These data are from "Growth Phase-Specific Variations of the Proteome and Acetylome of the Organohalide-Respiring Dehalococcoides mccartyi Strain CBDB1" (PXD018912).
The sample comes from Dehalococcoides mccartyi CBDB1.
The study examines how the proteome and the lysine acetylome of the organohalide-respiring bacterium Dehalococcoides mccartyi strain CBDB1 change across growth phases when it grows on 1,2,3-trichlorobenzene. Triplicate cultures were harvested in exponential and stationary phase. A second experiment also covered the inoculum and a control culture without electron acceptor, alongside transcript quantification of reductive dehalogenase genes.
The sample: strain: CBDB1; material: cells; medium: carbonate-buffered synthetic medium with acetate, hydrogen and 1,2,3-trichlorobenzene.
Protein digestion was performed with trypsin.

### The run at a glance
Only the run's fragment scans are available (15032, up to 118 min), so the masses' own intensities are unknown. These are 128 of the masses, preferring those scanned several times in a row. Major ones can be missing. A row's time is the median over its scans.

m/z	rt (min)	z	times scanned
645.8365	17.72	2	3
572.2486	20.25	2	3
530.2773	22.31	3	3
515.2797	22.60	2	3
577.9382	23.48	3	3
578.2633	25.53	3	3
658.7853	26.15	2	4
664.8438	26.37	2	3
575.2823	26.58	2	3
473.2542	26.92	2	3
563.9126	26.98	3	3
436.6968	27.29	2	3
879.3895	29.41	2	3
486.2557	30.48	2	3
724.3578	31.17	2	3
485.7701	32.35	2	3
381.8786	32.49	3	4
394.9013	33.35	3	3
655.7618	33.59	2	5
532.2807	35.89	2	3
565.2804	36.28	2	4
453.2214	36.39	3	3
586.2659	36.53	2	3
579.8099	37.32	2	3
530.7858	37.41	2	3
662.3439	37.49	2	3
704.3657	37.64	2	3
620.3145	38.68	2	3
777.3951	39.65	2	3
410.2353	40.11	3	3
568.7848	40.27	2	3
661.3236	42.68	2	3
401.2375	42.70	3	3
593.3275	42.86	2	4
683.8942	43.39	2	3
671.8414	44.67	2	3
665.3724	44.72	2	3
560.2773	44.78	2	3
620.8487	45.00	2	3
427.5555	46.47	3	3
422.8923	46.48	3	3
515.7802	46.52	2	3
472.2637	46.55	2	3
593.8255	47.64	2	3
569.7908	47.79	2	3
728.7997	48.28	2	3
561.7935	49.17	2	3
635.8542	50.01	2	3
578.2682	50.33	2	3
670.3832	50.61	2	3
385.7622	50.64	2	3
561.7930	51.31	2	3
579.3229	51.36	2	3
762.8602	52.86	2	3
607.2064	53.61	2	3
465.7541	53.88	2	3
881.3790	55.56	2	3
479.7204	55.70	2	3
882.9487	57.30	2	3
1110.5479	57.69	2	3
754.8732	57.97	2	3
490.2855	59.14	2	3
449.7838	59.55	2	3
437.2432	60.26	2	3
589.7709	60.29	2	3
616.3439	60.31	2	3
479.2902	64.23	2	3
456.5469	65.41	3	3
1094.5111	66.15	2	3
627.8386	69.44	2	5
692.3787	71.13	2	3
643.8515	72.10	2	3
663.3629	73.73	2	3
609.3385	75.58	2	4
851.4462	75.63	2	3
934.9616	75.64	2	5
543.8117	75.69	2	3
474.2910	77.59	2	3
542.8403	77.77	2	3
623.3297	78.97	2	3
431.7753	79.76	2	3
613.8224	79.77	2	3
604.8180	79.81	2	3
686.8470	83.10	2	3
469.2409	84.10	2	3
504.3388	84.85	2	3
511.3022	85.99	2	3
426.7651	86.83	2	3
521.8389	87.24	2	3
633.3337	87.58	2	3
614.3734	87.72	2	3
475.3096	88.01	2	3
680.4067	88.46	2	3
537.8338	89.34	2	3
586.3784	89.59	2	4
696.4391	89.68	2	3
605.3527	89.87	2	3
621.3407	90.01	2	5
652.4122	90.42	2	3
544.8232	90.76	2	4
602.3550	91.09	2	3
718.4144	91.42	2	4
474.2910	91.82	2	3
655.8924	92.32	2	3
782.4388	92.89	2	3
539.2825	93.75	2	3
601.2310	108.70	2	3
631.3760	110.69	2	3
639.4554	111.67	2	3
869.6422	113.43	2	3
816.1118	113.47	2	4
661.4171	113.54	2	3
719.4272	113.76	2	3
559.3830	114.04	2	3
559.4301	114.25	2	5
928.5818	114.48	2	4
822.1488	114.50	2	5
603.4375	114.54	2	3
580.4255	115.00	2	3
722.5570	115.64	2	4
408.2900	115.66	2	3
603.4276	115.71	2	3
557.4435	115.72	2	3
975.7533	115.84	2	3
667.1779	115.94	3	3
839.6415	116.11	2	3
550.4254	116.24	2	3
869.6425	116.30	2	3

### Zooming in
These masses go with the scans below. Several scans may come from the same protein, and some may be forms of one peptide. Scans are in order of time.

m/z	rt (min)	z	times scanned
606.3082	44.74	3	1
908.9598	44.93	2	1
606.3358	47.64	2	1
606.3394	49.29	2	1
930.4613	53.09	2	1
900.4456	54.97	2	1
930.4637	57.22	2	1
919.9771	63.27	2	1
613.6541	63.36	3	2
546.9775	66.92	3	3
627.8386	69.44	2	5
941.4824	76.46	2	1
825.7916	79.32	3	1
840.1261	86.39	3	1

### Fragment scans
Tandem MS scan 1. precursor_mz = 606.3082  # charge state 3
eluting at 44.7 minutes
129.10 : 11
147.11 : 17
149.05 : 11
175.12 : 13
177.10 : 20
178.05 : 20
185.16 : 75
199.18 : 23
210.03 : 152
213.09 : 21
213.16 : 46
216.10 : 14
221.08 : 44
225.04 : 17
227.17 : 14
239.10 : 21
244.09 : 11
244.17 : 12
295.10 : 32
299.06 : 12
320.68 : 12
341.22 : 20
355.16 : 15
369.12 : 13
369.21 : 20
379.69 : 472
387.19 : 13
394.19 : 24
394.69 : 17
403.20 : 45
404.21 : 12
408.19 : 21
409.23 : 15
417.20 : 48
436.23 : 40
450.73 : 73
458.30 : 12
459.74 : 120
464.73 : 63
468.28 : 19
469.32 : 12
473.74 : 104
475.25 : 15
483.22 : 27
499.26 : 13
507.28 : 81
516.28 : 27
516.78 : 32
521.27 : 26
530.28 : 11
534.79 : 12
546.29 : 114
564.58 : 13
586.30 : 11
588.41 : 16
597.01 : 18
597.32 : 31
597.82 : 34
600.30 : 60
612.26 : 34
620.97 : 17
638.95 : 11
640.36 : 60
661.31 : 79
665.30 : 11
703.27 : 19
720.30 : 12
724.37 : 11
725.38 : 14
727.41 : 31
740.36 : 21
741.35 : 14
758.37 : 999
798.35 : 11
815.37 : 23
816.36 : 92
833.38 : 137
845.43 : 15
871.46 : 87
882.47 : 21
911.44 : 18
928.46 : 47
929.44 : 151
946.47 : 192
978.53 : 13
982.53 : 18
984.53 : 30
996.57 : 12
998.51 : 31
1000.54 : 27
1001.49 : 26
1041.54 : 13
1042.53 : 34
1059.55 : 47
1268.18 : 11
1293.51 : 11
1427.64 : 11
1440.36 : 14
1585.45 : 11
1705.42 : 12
Potential peptides:
1) QDM(ox)SKGGIIIPDAAQEK: 99%
From: Co-chaperonin GroES (groES, A0A916KN43)
Peak identities:
758.37 y7
379.69 y7^2+
946.47 b9
929.44 b9-NH3
833.38 b8
546.29 y5
473.74 b9^2+
816.36 b8-NH3
871.46 y8
661.31 y6
464.73 b9-H2O^2+
600.30 p-H2O^3+
417.20 b8^2+
1059.55 b10
928.46 b9-H2O
436.23 y8^2+
597.82 y12-NH3^2+
612.26 internal PDAAQE
1042.53 b10-NH3
984.53 y9
483.22 internal PDAAQ
521.27 b10-H2O^2+
199.18 internal II-CO
815.37 b8-H2O
882.47 b9-CH4SO
740.36 y7-H2O
213.09 internal PD
408.19 b8-H2O^2+
341.22 internal GGII
703.27 b7-NH3
147.11 y1
475.25 y4
355.16 internal PDAA
227.17 internal II
216.10 a2
1041.54 b10-H2O
387.19 y3-NH3
720.30 b7
404.21 y3
244.09 b2
129.10 y1-H2O
530.28 b10^2+

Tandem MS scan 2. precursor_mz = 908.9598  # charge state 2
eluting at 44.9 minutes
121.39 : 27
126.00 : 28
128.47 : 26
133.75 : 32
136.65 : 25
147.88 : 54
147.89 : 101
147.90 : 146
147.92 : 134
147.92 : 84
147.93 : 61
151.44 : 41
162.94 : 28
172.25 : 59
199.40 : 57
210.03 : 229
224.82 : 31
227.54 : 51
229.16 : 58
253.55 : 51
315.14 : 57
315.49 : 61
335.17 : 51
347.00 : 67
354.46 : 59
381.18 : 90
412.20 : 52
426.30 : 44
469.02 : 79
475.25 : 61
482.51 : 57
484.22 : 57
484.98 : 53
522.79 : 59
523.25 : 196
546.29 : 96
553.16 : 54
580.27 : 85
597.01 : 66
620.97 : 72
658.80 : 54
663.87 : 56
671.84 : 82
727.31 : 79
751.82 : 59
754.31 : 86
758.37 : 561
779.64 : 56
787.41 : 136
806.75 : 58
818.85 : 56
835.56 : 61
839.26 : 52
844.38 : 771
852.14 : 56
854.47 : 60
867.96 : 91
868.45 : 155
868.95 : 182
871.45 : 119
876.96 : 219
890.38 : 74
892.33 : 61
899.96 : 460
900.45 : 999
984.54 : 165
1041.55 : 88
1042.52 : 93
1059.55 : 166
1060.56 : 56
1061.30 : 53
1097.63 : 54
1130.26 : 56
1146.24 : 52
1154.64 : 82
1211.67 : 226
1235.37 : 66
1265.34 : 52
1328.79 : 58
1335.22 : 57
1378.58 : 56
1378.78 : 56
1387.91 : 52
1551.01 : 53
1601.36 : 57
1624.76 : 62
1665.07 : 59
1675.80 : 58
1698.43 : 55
The same neutral mass as scan 1, in a different charge state and at about the same time. Shared peaks include that scan's b10, y4, y5, y7, y8 and y9.
Potential peptides:
1) QDM(ox)SKGGIIIPDAAQEK: 99%
From: Co-chaperonin GroES (groES, A0A916KN43)
Peak identities:
900.45 p-NH3^2+
758.37 y7
899.96 p-H2O^2+
1211.67 y12
876.96 p-CH4SO^2+
1059.55 b10
984.54 y9
787.41 y15^2+
871.45 y8
546.29 y5
1042.52 b10-NH3
1041.55 b10-H2O
671.84 b13^2+
1154.64 y11
475.25 y4
1097.63 y10

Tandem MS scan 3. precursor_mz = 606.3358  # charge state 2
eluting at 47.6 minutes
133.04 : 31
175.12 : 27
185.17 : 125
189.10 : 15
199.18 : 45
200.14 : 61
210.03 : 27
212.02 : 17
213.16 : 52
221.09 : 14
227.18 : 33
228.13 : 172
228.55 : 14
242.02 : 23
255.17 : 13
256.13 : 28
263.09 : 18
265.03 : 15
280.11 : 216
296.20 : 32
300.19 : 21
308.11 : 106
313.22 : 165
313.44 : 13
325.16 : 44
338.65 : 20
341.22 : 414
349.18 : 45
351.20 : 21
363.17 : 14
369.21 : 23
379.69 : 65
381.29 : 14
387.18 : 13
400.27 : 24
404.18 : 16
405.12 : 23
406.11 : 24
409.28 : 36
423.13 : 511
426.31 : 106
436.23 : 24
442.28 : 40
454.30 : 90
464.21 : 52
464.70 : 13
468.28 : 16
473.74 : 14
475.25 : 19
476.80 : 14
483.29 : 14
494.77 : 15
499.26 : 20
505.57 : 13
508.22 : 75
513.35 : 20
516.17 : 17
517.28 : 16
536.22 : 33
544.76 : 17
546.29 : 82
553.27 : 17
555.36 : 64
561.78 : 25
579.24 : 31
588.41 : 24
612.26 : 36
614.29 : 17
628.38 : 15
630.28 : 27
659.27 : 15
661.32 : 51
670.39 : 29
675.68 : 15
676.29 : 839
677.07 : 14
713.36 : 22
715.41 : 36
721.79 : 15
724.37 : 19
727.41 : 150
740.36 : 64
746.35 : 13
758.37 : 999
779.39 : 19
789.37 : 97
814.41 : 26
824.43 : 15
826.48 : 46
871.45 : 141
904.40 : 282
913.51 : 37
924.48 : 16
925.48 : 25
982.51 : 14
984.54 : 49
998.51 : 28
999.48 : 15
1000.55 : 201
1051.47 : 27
Relative to scan 1, this peptide measures about 605.25 Da lighter. Recurring here: scan 1's y4, y5, y6, y7, y7^2+, y8, y8^2+ and y9. Shifted by that mass: scan 1's b8 to 228.13 (b3 here), b9 to 341.22 (b4 here), b10 to 454.30 (b5 here).
Potential peptides:
1) GGIIIPDAAQEK: 99%
From: Co-chaperonin GroES (groES, A0A916KN43)
Peak identities:
758.37 y7
341.22 b4
228.13 b3
313.22 a4
871.45 y8
426.31 a5
454.30 b5
546.29 y5
379.69 y7^2+
740.36 y7-H2O
200.14 a3
661.32 y6
984.54 y9
612.26 internal PDAAQE
436.23 y8^2+
475.25 y4
387.18 y3-NH3
Looks chimeric with: C(cam)FDIPDDSSR (2+), giving y1 175.12, b2 308.11, y3 349.18, b3 423.13, y4 464.21, b4 536.22, y5 579.24, y6 676.29, y7 789.37, y8 904.40, y9 1051.47

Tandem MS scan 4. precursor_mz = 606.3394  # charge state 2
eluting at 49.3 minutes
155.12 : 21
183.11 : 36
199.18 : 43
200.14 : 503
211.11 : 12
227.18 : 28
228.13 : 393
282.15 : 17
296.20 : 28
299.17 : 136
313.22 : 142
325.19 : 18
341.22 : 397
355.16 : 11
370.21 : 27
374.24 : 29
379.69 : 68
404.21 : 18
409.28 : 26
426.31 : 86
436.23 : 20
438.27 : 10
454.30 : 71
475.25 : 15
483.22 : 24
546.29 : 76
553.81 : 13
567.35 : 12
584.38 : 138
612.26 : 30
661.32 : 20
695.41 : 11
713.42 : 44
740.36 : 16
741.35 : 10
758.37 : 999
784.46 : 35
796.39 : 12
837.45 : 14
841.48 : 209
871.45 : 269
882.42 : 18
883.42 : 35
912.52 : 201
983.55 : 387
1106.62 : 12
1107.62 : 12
Same precursor as scan 3, but 2 min later. Recurring here: that scan's b5, y4, y5, y6, y7, y7^2+, y8 and y8^2+.
Potential peptides:
1) GGIIIPDAAQEK: 90%
From: Co-chaperonin GroES (groES, A0A916KN43)
Peak identities:
758.37 y7
200.14 a3
341.22 b4
228.13 b3
871.45 y8
313.22 a4
426.31 a5
546.29 y5
454.30 b5
379.69 y7^2+
199.18 internal II-CO
612.26 internal PDAAQE
227.18 internal II
483.22 internal PDAAQ
661.32 y6
436.23 y8^2+
404.21 y3
740.36 y7-H2O
475.25 y4
355.16 internal PDAA
741.35 y7-NH3
Looks chimeric with: NIAAGAEPINLK (2+), giving b3 299.17, b4 370.21, y3 374.24, y5 584.38, y6 713.42, y7 784.46, b9 837.45, y8 841.48, y9 912.52, y10 983.55

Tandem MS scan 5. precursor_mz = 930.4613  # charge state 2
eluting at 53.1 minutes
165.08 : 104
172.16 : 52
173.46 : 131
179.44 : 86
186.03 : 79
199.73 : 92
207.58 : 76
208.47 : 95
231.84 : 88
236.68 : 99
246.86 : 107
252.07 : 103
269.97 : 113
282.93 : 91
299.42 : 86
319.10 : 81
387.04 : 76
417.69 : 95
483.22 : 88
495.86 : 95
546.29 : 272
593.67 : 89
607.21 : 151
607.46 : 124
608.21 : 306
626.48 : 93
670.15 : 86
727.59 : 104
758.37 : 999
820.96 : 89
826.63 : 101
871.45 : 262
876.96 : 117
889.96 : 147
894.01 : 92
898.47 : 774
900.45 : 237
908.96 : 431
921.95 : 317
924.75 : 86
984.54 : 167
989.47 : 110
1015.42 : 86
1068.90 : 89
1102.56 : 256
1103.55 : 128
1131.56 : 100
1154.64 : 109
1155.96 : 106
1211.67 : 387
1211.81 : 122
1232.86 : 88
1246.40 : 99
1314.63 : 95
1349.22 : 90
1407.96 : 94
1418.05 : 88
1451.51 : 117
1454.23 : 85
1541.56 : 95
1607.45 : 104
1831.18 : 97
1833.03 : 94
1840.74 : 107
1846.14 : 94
Potential peptides:
1) (carb)-QDM(ox)SKGGIIIPDAAQEK: 40%
From: Co-chaperonin GroES (groES, A0A916KN43), if the peptide is right
Peak identities:
758.37 y7
898.47 p-CH4SO^2+
1211.67 y12
921.95 p-NH3^2+
546.29 y5
871.45 y8
1102.56 b10
984.54 y9
989.47 b9
1154.64 y11
1314.63 b12
483.22 internal PDAAQ

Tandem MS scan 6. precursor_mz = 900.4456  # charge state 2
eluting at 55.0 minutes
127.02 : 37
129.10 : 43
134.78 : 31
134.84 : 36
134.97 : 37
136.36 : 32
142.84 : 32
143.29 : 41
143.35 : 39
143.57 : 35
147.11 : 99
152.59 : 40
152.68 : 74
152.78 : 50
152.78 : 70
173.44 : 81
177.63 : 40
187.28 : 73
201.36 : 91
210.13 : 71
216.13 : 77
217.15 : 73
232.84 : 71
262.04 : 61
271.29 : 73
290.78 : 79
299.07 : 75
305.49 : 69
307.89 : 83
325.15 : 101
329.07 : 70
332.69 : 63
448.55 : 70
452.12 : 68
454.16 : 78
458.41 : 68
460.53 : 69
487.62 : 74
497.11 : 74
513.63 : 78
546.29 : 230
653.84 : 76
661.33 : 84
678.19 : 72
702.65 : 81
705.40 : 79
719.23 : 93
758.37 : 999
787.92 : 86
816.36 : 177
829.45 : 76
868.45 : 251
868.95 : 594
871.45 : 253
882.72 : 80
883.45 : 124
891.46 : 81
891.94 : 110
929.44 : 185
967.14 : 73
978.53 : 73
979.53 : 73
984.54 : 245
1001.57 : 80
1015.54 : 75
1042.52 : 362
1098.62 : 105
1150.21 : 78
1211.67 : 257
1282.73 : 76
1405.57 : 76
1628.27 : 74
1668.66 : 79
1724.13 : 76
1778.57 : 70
Relative to scan 1, this peptide measures about 17.03 Da lighter. Shared peaks include scan 1's y1, y5, y7, y8 and y9. Shifted by that mass: that scan's b8 to 816.36, b9 to 929.44, b10 to 1042.52.
Potential peptides:
1) (pyro)-QDM(ox)SKGGIIIPDAAQEK: 90%
From: Co-chaperonin GroES (groES, A0A916KN43)
Peak identities:
758.37 y7
1042.52 b10
1211.67 y12
871.45 y8
868.45 p-CH4SO^2+
984.54 y9
546.29 y5
929.44 b9
816.36 b8
147.11 y1
978.53 b10-CH4SO
979.53 b10-CH4SO isotope
129.10 y1-H2O

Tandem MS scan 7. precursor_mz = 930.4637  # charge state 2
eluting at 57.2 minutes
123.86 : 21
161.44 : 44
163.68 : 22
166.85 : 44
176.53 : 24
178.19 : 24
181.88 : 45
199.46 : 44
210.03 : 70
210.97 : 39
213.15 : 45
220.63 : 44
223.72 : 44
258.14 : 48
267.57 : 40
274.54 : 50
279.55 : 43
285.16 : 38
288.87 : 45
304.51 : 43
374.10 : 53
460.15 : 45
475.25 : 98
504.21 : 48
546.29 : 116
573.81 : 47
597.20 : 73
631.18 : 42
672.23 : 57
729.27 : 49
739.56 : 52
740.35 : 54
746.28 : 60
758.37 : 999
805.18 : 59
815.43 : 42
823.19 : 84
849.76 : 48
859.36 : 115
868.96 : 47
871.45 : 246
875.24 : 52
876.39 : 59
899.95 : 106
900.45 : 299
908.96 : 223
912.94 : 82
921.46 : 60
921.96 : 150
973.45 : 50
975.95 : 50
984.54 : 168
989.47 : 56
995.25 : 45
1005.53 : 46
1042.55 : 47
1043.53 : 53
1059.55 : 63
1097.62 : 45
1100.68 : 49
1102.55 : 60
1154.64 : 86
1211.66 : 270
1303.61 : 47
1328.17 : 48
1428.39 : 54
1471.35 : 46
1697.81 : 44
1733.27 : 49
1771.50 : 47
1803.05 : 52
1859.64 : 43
Compared with scan 2, the neutral mass is about 43.01 Da heavier. Recurring here: scan 2's y4, y5, y7, y8, y9, y10, y11 and y12. Moved by the same mass: scan 2's b10 to 1102.55.
Potential peptides:
1) QDM(ox)SK(carb)GGIIIPDAAQEK: 85%
From: Co-chaperonin GroES (groES, A0A916KN43)
Peak identities:
758.37 y7
1211.66 y12
871.45 y8
984.54 y9
921.96 p-NH3^2+
546.29 y5
859.36 b8-NH3
475.25 y4
1154.64 y11
1102.55 b10
746.28 b7-NH3
921.46 p-H2O^2+
876.39 b8
989.47 b9
740.35 y7-H2O
374.10 b3-NH3
258.14 y2-H2O
1097.62 y10
460.15 b4-H2O

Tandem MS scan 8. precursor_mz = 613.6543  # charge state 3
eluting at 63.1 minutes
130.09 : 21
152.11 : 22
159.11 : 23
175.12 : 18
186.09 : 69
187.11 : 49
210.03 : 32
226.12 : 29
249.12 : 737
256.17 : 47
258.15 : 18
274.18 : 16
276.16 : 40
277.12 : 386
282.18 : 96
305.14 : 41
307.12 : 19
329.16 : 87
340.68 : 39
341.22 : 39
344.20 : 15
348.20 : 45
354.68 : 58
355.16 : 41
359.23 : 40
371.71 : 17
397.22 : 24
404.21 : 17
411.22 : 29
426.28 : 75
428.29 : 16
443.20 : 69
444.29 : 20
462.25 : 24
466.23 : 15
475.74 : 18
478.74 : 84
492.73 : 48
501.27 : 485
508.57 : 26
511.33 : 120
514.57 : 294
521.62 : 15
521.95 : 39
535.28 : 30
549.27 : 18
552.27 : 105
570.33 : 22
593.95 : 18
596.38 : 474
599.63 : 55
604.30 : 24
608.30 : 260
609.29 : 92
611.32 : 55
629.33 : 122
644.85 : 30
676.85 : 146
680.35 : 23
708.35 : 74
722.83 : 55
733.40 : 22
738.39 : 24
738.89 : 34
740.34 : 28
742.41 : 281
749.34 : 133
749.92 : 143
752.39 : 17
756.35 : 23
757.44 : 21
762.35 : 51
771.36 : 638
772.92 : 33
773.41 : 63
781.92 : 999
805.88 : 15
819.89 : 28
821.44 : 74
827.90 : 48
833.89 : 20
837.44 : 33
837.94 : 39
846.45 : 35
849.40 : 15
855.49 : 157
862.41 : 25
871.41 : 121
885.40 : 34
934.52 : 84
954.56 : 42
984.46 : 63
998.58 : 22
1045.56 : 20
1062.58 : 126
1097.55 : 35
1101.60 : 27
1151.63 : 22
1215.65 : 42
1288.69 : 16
Potential peptides:
1) FEPLHNM(ox)VLIQPQEK: 99%
From: Co-chaperonin GroES (groES, A0A916KN43)
Peak identities:
781.92 y13^2+
249.12 a2
501.27 y4
277.12 b2
742.41 y6
855.49 y7
676.85 y11^2+
749.92 y13-CH4SO^2+
629.33 y5
609.29 internal PLHNM(ox)
708.35 internal PLHNM(ox)V
443.20 b7^2+
984.46 b8
611.32 y5-H2O
492.73 b8^2+
348.20 internal PLH
954.56 y8
1215.65 y10
355.16 internal PQE
276.16 y2
837.94 y14-H2O^2+ isotope
1097.55 b9
846.45 y14^2+
885.40 b7
772.92 y13-H2O^2+
837.44 y14-H2O^2+
644.85 y11-CH4SO^2+
226.12 internal QP
1101.60 y9
462.25 internal PLHN
733.40 y12^2+
130.09 y1-NH3
549.27 b9^2+
258.15 y2-H2O
371.71 y6^2+
404.21 y3
521.62 y13^3+

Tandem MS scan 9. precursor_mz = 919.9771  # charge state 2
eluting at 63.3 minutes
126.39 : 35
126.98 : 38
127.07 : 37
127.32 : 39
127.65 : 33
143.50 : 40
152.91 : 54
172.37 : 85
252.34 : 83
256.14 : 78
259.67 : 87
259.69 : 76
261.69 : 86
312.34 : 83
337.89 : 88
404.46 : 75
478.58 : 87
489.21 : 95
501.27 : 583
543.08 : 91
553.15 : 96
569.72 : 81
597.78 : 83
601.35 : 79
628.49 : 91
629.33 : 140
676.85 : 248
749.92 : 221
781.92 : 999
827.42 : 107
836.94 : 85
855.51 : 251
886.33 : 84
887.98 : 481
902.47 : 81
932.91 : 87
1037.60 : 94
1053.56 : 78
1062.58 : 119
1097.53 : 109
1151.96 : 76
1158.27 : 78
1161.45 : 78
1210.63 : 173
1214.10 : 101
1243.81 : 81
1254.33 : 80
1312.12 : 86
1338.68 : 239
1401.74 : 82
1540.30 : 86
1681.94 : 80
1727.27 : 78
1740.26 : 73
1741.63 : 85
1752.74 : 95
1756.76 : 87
Same neutral mass as scan 8, at another charge and at about the same time. Recurring here: that scan's b9, y4, y5, y7, y11^2+ and y13^2+.
Potential peptides:
1) FEPLHNM(ox)VLIQPQEK: 90%
From: Co-chaperonin GroES (groES, A0A916KN43)
Peak identities:
781.92 y13^2+
501.27 y4
887.98 p-CH4SO^2+
855.51 y7
676.85 y11^2+
1338.68 b11
749.92 y13-CH4SO^2+
1210.63 b10
629.33 y5
1097.53 b9
1037.60 y9-CH4SO

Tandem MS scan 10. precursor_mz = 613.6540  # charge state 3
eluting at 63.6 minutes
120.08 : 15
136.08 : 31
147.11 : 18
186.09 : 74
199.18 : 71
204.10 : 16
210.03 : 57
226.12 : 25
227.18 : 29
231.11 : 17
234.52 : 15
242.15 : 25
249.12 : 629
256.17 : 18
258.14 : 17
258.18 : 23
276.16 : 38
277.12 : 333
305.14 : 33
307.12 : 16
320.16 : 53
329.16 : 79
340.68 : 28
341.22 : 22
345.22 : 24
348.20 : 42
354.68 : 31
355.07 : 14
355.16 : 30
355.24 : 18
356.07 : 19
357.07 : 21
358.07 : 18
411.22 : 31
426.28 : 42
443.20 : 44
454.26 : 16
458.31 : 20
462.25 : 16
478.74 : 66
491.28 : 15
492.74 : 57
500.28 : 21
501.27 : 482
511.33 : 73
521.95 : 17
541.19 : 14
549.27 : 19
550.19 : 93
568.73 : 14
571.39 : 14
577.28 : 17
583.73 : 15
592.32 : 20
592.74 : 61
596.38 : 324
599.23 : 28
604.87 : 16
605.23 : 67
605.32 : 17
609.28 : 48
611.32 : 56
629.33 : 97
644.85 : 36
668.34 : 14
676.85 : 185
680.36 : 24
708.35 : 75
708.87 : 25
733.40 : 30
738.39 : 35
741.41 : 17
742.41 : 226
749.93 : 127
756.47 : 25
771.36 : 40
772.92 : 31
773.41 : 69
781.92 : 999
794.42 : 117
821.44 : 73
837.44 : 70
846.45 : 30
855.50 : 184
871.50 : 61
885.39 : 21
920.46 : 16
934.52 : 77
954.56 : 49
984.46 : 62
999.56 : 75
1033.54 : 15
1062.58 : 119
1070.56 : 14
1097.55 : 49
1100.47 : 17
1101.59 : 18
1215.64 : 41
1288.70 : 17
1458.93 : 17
Same neutral mass as scan 9, at another charge and at about the same time. Recurring here: scan 9's b9, y4, y5, y7, y11^2+ and y13^2+.
Potential peptides:
1) FEPLHNM(ox)VLIQPQEK: 99%
From: Co-chaperonin GroES (groES, A0A916KN43)
Peak identities:
781.92 y13^2+
249.12 a2
501.27 y4
277.12 b2
742.41 y6
676.85 y11^2+
855.50 y7
749.93 y13-CH4SO^2+
629.33 y5
708.35 internal PLHNM(ox)V
199.18 internal LI-CO
837.44 y14-H2O^2+
773.41 y13-NH3^2+
984.46 b8
492.74 b8^2+
611.32 y5-H2O
1097.55 b9
954.56 y8
609.28 internal PLHNM(ox)
443.20 b7^2+
348.20 internal PLH
1215.64 y10
276.16 y2
644.85 y11-CH4SO^2+
772.92 y13-H2O^2+
733.40 y12^2+
355.16 internal PQE
846.45 y14^2+
227.18 internal LI
242.15 internal IQ
226.12 internal QP
885.39 b7
592.32 p-CH4SO^3+
549.27 b9^2+
1101.59 y9
355.24 internal LIQ
147.11 y1
258.14 y2-H2O
1288.70 y11-CH4SO
920.46 b8-CH4SO
462.25 internal PLHN
1033.54 b9-CH4SO
120.08 imm(F)
668.34 y11-NH3^2+

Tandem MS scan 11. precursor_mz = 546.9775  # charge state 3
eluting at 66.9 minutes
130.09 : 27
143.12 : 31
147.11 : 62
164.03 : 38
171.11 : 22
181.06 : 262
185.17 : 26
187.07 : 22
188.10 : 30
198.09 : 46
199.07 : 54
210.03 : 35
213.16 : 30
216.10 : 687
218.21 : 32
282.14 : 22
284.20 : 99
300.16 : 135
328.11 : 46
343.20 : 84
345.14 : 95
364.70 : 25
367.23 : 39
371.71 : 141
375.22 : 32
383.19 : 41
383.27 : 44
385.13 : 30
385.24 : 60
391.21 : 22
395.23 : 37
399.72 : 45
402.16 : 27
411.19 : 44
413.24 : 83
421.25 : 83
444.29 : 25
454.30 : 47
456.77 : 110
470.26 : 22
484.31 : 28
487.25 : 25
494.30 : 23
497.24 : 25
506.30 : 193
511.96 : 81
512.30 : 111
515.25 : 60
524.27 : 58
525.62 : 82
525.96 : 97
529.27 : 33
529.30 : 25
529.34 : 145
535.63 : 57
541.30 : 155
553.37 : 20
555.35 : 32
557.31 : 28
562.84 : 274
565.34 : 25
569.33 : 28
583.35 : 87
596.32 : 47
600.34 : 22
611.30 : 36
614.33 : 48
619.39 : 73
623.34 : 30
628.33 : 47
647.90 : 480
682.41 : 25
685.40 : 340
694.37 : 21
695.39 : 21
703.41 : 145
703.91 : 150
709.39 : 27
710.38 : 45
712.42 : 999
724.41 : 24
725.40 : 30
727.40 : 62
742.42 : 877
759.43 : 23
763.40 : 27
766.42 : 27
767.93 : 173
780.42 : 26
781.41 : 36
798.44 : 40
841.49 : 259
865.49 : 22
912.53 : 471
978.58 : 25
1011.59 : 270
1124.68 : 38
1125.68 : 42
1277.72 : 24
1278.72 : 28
Potential peptides:
1) SQEGLIVAVGPGRLDK: 99%
From: Co-chaperonin GroES (groES, A0A916KN43)
Peak identities:
712.42 y14^2+
742.42 y7
216.10 b2
647.90 y13^2+
912.53 y9
685.40 y6
562.84 y11^2+
1011.59 y10
841.49 y8
506.30 y10^2+
767.93 y15-NH3^2+
541.30 p-NH3^3+
703.91 y14-H2O^2+ isotope
703.41 y14-H2O^2+
371.71 y7^2+
300.16 internal EGL
456.77 y9^2+
284.20 internal GLI
345.14 b3
343.20 y6^2+
421.25 y8^2+
413.24 internal EGLI
619.39 y12^2+
727.40 b7
147.11 y1
515.25 b5
199.07 b2-NH3
628.33 b6
328.11 b3-NH3
198.09 b2-H2O
710.38 b7-NH3
383.27 internal GLIV
1125.68 y11 isotope
798.44 b8
1124.68 y11
781.41 b8-NH3
611.30 b6-NH3
375.22 y3
143.12 internal GL-CO
385.13 b4-NH3
188.10 a2
213.16 internal IV
402.16 b4
709.39 b7-H2O
130.09 y1-NH3
185.17 internal IV-CO
780.42 b8-H2O
497.24 b5-H2O
487.25 a5
724.41 y7-H2O
171.11 internal GL
282.14 internal EGL-H2O
187.07 internal EG
600.34 a6

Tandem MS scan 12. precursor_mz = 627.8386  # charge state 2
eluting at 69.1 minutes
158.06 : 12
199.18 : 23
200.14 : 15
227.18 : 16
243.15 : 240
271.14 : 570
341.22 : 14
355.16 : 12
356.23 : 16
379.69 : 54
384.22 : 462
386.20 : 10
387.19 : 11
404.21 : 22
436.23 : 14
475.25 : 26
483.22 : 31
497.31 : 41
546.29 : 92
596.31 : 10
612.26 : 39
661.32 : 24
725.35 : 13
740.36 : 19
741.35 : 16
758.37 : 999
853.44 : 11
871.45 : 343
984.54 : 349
Against scan 4, this peptide measures about 43.00 Da heavier. Recurring here: that scan's y3, y4, y5, y6, y7, y7^2+, y8 and y8^2+. Moved by the same mass: that scan's b3 to 271.14, b4 to 384.22, b5 to 497.31.
Potential peptides:
1) (carb)-GGIIIPDAAQEK: 90%
From: Co-chaperonin GroES (groES, A0A916KN43)
Peak identities:
758.37 y7
271.14 b3
384.22 b4
984.54 y9
871.45 y8
243.15 a3
546.29 y5
379.69 y7^2+
497.31 b5
612.26 internal PDAAQE
483.22 internal PDAAQ
475.25 y4
661.32 y6
199.18 internal II-CO
404.21 y3
740.36 y7-H2O
227.18 internal II
356.23 a4
741.35 y7-NH3
436.23 y8^2+
158.06 b2
355.16 internal PDAA
853.44 y8-H2O
387.19 y3-NH3
386.20 y3-H2O

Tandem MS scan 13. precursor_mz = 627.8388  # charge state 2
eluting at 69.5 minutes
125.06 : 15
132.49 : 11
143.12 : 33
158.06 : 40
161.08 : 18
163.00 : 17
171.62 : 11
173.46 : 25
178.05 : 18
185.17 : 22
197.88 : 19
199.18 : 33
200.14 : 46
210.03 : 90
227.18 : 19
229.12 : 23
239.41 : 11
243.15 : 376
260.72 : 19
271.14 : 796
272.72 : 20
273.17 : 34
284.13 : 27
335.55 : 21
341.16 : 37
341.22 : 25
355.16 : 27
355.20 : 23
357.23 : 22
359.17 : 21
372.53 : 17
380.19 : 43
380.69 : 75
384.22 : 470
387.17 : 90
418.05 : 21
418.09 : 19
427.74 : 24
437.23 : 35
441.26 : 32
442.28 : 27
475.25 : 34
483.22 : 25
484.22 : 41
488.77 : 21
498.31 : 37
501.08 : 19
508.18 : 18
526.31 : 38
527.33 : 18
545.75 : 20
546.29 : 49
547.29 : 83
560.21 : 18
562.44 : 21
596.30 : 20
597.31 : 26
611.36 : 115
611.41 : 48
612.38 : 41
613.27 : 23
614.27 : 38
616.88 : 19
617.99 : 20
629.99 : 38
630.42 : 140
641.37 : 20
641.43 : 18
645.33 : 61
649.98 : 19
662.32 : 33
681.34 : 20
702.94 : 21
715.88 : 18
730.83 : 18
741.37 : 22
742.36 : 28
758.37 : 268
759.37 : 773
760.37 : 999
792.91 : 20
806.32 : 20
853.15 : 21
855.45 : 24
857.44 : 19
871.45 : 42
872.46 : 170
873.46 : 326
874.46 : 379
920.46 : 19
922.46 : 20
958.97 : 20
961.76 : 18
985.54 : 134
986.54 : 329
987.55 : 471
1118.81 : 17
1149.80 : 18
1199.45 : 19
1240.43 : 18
Same precursor as scan 12 and at about the same time. Recurring here: that scan's b2, b3, b4, y4, y5, y7 and y8.
Potential peptides:
1) (carb)-GGIIIPDAAQEK: 90%
From: Co-chaperonin GroES (groES, A0A916KN43)
Peak identities:
271.14 b3
384.22 b4
243.15 a3
758.37 y7
546.29 y5
871.45 y8
158.06 b2
475.25 y4
355.16 internal PDAA
284.13 internal PDA
483.22 internal PDAAQ

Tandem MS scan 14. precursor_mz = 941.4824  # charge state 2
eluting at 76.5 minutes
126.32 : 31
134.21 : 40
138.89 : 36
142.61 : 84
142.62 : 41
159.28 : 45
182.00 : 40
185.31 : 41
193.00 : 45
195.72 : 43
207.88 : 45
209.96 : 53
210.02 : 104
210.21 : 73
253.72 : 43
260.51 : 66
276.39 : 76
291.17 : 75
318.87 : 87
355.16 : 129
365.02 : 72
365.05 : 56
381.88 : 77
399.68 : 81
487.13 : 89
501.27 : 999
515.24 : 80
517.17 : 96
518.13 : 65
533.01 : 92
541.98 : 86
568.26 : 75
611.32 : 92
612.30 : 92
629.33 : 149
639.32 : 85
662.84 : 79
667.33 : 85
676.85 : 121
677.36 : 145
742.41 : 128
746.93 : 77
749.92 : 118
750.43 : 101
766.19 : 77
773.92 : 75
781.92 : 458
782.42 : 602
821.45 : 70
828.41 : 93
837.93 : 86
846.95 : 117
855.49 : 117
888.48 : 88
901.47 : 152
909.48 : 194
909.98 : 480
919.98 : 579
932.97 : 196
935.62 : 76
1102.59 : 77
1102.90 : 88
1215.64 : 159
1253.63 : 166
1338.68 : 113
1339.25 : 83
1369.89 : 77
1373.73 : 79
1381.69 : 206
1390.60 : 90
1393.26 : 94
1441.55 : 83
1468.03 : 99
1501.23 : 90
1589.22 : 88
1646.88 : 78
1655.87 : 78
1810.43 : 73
Against scan 8, this peptide measures about 43.01 Da heavier. Recurring here: that scan's y4, y5, y6, y7, y10, y11^2+ and y13^2+.
Potential peptides:
1) (carb)-FEPLHNM(ox)VLIQPQEK: 65%
From: Co-chaperonin GroES (groES, A0A916KN43), if the peptide is right
Peak identities:
501.27 y4
782.42 y13^2+ isotope
781.92 y13^2+
1381.69 b11
932.97 p-NH3^2+
909.48 p-CH4SO^2+
1253.63 b10
1215.64 y10
629.33 y5
677.36 y11^2+ isotope
355.16 internal PQE
742.41 y6
676.85 y11^2+
749.92 y13-CH4SO^2+
855.49 y7
612.30 y5-NH3
611.32 y5-H2O
837.93 y14-NH3^2+
667.33 b5
639.32 a5

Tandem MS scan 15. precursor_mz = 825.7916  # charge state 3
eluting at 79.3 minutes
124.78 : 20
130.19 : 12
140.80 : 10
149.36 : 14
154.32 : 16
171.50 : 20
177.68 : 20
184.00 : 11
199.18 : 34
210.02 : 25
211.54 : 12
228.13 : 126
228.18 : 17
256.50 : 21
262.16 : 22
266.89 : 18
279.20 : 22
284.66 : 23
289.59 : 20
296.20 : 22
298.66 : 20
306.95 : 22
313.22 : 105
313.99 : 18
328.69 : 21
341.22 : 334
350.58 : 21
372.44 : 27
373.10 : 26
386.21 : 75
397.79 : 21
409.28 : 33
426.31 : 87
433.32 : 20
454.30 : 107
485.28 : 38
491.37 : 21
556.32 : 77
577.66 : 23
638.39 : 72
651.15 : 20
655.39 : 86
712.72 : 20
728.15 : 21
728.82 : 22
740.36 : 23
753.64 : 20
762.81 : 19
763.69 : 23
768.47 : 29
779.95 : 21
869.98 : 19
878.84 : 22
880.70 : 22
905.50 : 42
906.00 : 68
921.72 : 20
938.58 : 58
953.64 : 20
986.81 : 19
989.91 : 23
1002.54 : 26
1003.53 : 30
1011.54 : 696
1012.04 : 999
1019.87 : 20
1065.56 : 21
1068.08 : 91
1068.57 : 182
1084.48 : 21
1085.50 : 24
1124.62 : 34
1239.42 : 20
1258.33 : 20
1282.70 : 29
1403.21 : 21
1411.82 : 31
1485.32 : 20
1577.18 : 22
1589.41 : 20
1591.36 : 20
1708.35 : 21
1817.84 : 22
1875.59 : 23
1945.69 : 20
Relative to scan 4, this peptide measures about 1263.69 Da heavier. The peaks in common include scan 4's b3, b4 and b5. Shifted by that mass, divided by the ion's charge: scan 4's y7^2+ to 1011.54 (y20^2+ here), y8^2+ to 1068.08 (y21^2+ here).
Potential peptides:
1) GGIIIPDAAQEKSQEGLIVAVGPGR: 99%
From: Co-chaperonin GroES (groES, A0A916KN43)
Peak identities:
1012.04 y20^2+ isotope
1011.54 y20^2+
341.22 b4
1068.57 y21^2+ isotope
228.13 b3
454.30 b5
313.22 a4
1068.08 y21^2+
426.31 a5
655.39 y7
556.32 y6
386.21 y4
906.00 y18^2+ isotope
938.58 y10
905.50 y18^2+
485.28 y5
1124.62 y22^2+
768.47 y8
1282.70 y13
1002.54 y20-H2O^2+
1065.56 b11
869.98 y17^2+

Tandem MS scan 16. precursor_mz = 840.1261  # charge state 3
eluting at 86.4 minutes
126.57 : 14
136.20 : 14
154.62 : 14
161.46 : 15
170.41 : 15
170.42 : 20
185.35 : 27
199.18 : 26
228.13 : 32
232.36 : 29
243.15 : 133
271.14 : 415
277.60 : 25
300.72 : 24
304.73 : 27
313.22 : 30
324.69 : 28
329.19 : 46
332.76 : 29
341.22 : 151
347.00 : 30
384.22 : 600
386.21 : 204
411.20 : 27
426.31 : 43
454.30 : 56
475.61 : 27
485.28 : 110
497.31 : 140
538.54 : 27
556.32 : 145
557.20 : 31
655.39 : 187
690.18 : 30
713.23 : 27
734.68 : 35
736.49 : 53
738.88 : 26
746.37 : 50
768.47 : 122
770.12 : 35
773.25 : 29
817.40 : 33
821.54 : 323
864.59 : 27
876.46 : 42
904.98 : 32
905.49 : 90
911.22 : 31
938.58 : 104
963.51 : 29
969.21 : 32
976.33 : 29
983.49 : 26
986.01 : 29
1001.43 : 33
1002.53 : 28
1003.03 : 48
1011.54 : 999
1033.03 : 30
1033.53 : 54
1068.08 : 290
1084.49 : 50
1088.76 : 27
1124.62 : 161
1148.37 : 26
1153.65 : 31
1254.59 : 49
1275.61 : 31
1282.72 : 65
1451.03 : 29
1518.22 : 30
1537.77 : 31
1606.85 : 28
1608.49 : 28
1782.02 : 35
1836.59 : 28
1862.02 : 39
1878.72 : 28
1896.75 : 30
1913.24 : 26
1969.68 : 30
Relative to scan 15, the neutral mass is about 43.00 Da heavier. Recurring here: that scan's y7, y8, y10, y13, y18^2+, y20^2+, y21^2+ and y22^2+. Moved by the same mass: scan 15's b3 to 271.14, b4 to 384.22, b5 to 497.31.
Potential peptides:
1) (carb)-GGIIIPDAAQEKSQEGLIVAVGPGR: 90%
From: Co-chaperonin GroES (groES, A0A916KN43)
Peak identities:
1011.54 y20^2+
384.22 b4
271.14 b3
1068.08 y21^2+
386.21 y4
655.39 y7
1124.62 y22^2+
556.32 y6
497.31 b5
243.15 y5^2+
768.47 y8
485.28 y5
938.58 y10
905.49 y18^2+
1282.72 y13
1003.03 y20-NH3^2+
329.19 y3
228.13 internal AVG
1002.53 y20-H2O^2+

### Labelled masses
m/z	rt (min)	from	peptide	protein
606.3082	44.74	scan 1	QDM(ox)SKGGIIIPDAAQEK	groES
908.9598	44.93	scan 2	QDM(ox)SKGGIIIPDAAQEK	groES
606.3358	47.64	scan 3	GGIIIPDAAQEK	groES
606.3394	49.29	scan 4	GGIIIPDAAQEK	groES
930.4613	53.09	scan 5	(carb)-QDM(ox)SKGGIIIPDAAQEK (only a guess)	groES, if the peptide is right
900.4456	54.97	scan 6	(pyro)-QDM(ox)SKGGIIIPDAAQEK	groES
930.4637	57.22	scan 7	QDM(ox)SK(carb)GGIIIPDAAQEK	groES
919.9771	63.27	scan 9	FEPLHNM(ox)VLIQPQEK	groES
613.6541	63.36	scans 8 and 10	FEPLHNM(ox)VLIQPQEK	groES
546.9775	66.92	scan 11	SQEGLIVAVGPGRLDK	groES
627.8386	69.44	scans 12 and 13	(carb)-GGIIIPDAAQEK	groES
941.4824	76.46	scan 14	(carb)-FEPLHNM(ox)VLIQPQEK (uncertain)	groES, if the peptide is right
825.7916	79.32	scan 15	GGIIIPDAAQEKSQEGLIVAVGPGR	groES
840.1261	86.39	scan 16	(carb)-GGIIIPDAAQEKSQEGLIVAVGPGR	groES

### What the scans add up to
- Scans 1, 2, 3, 4, 6, 7, 8, 9, 10, 11, 12, 13, 15 and 16: 5 peptides of Co-chaperonin GroES (groES, A0A916KN43). These scans cover residues 5-52 of its 98 residues. Scans 5 and 14 may belong here too.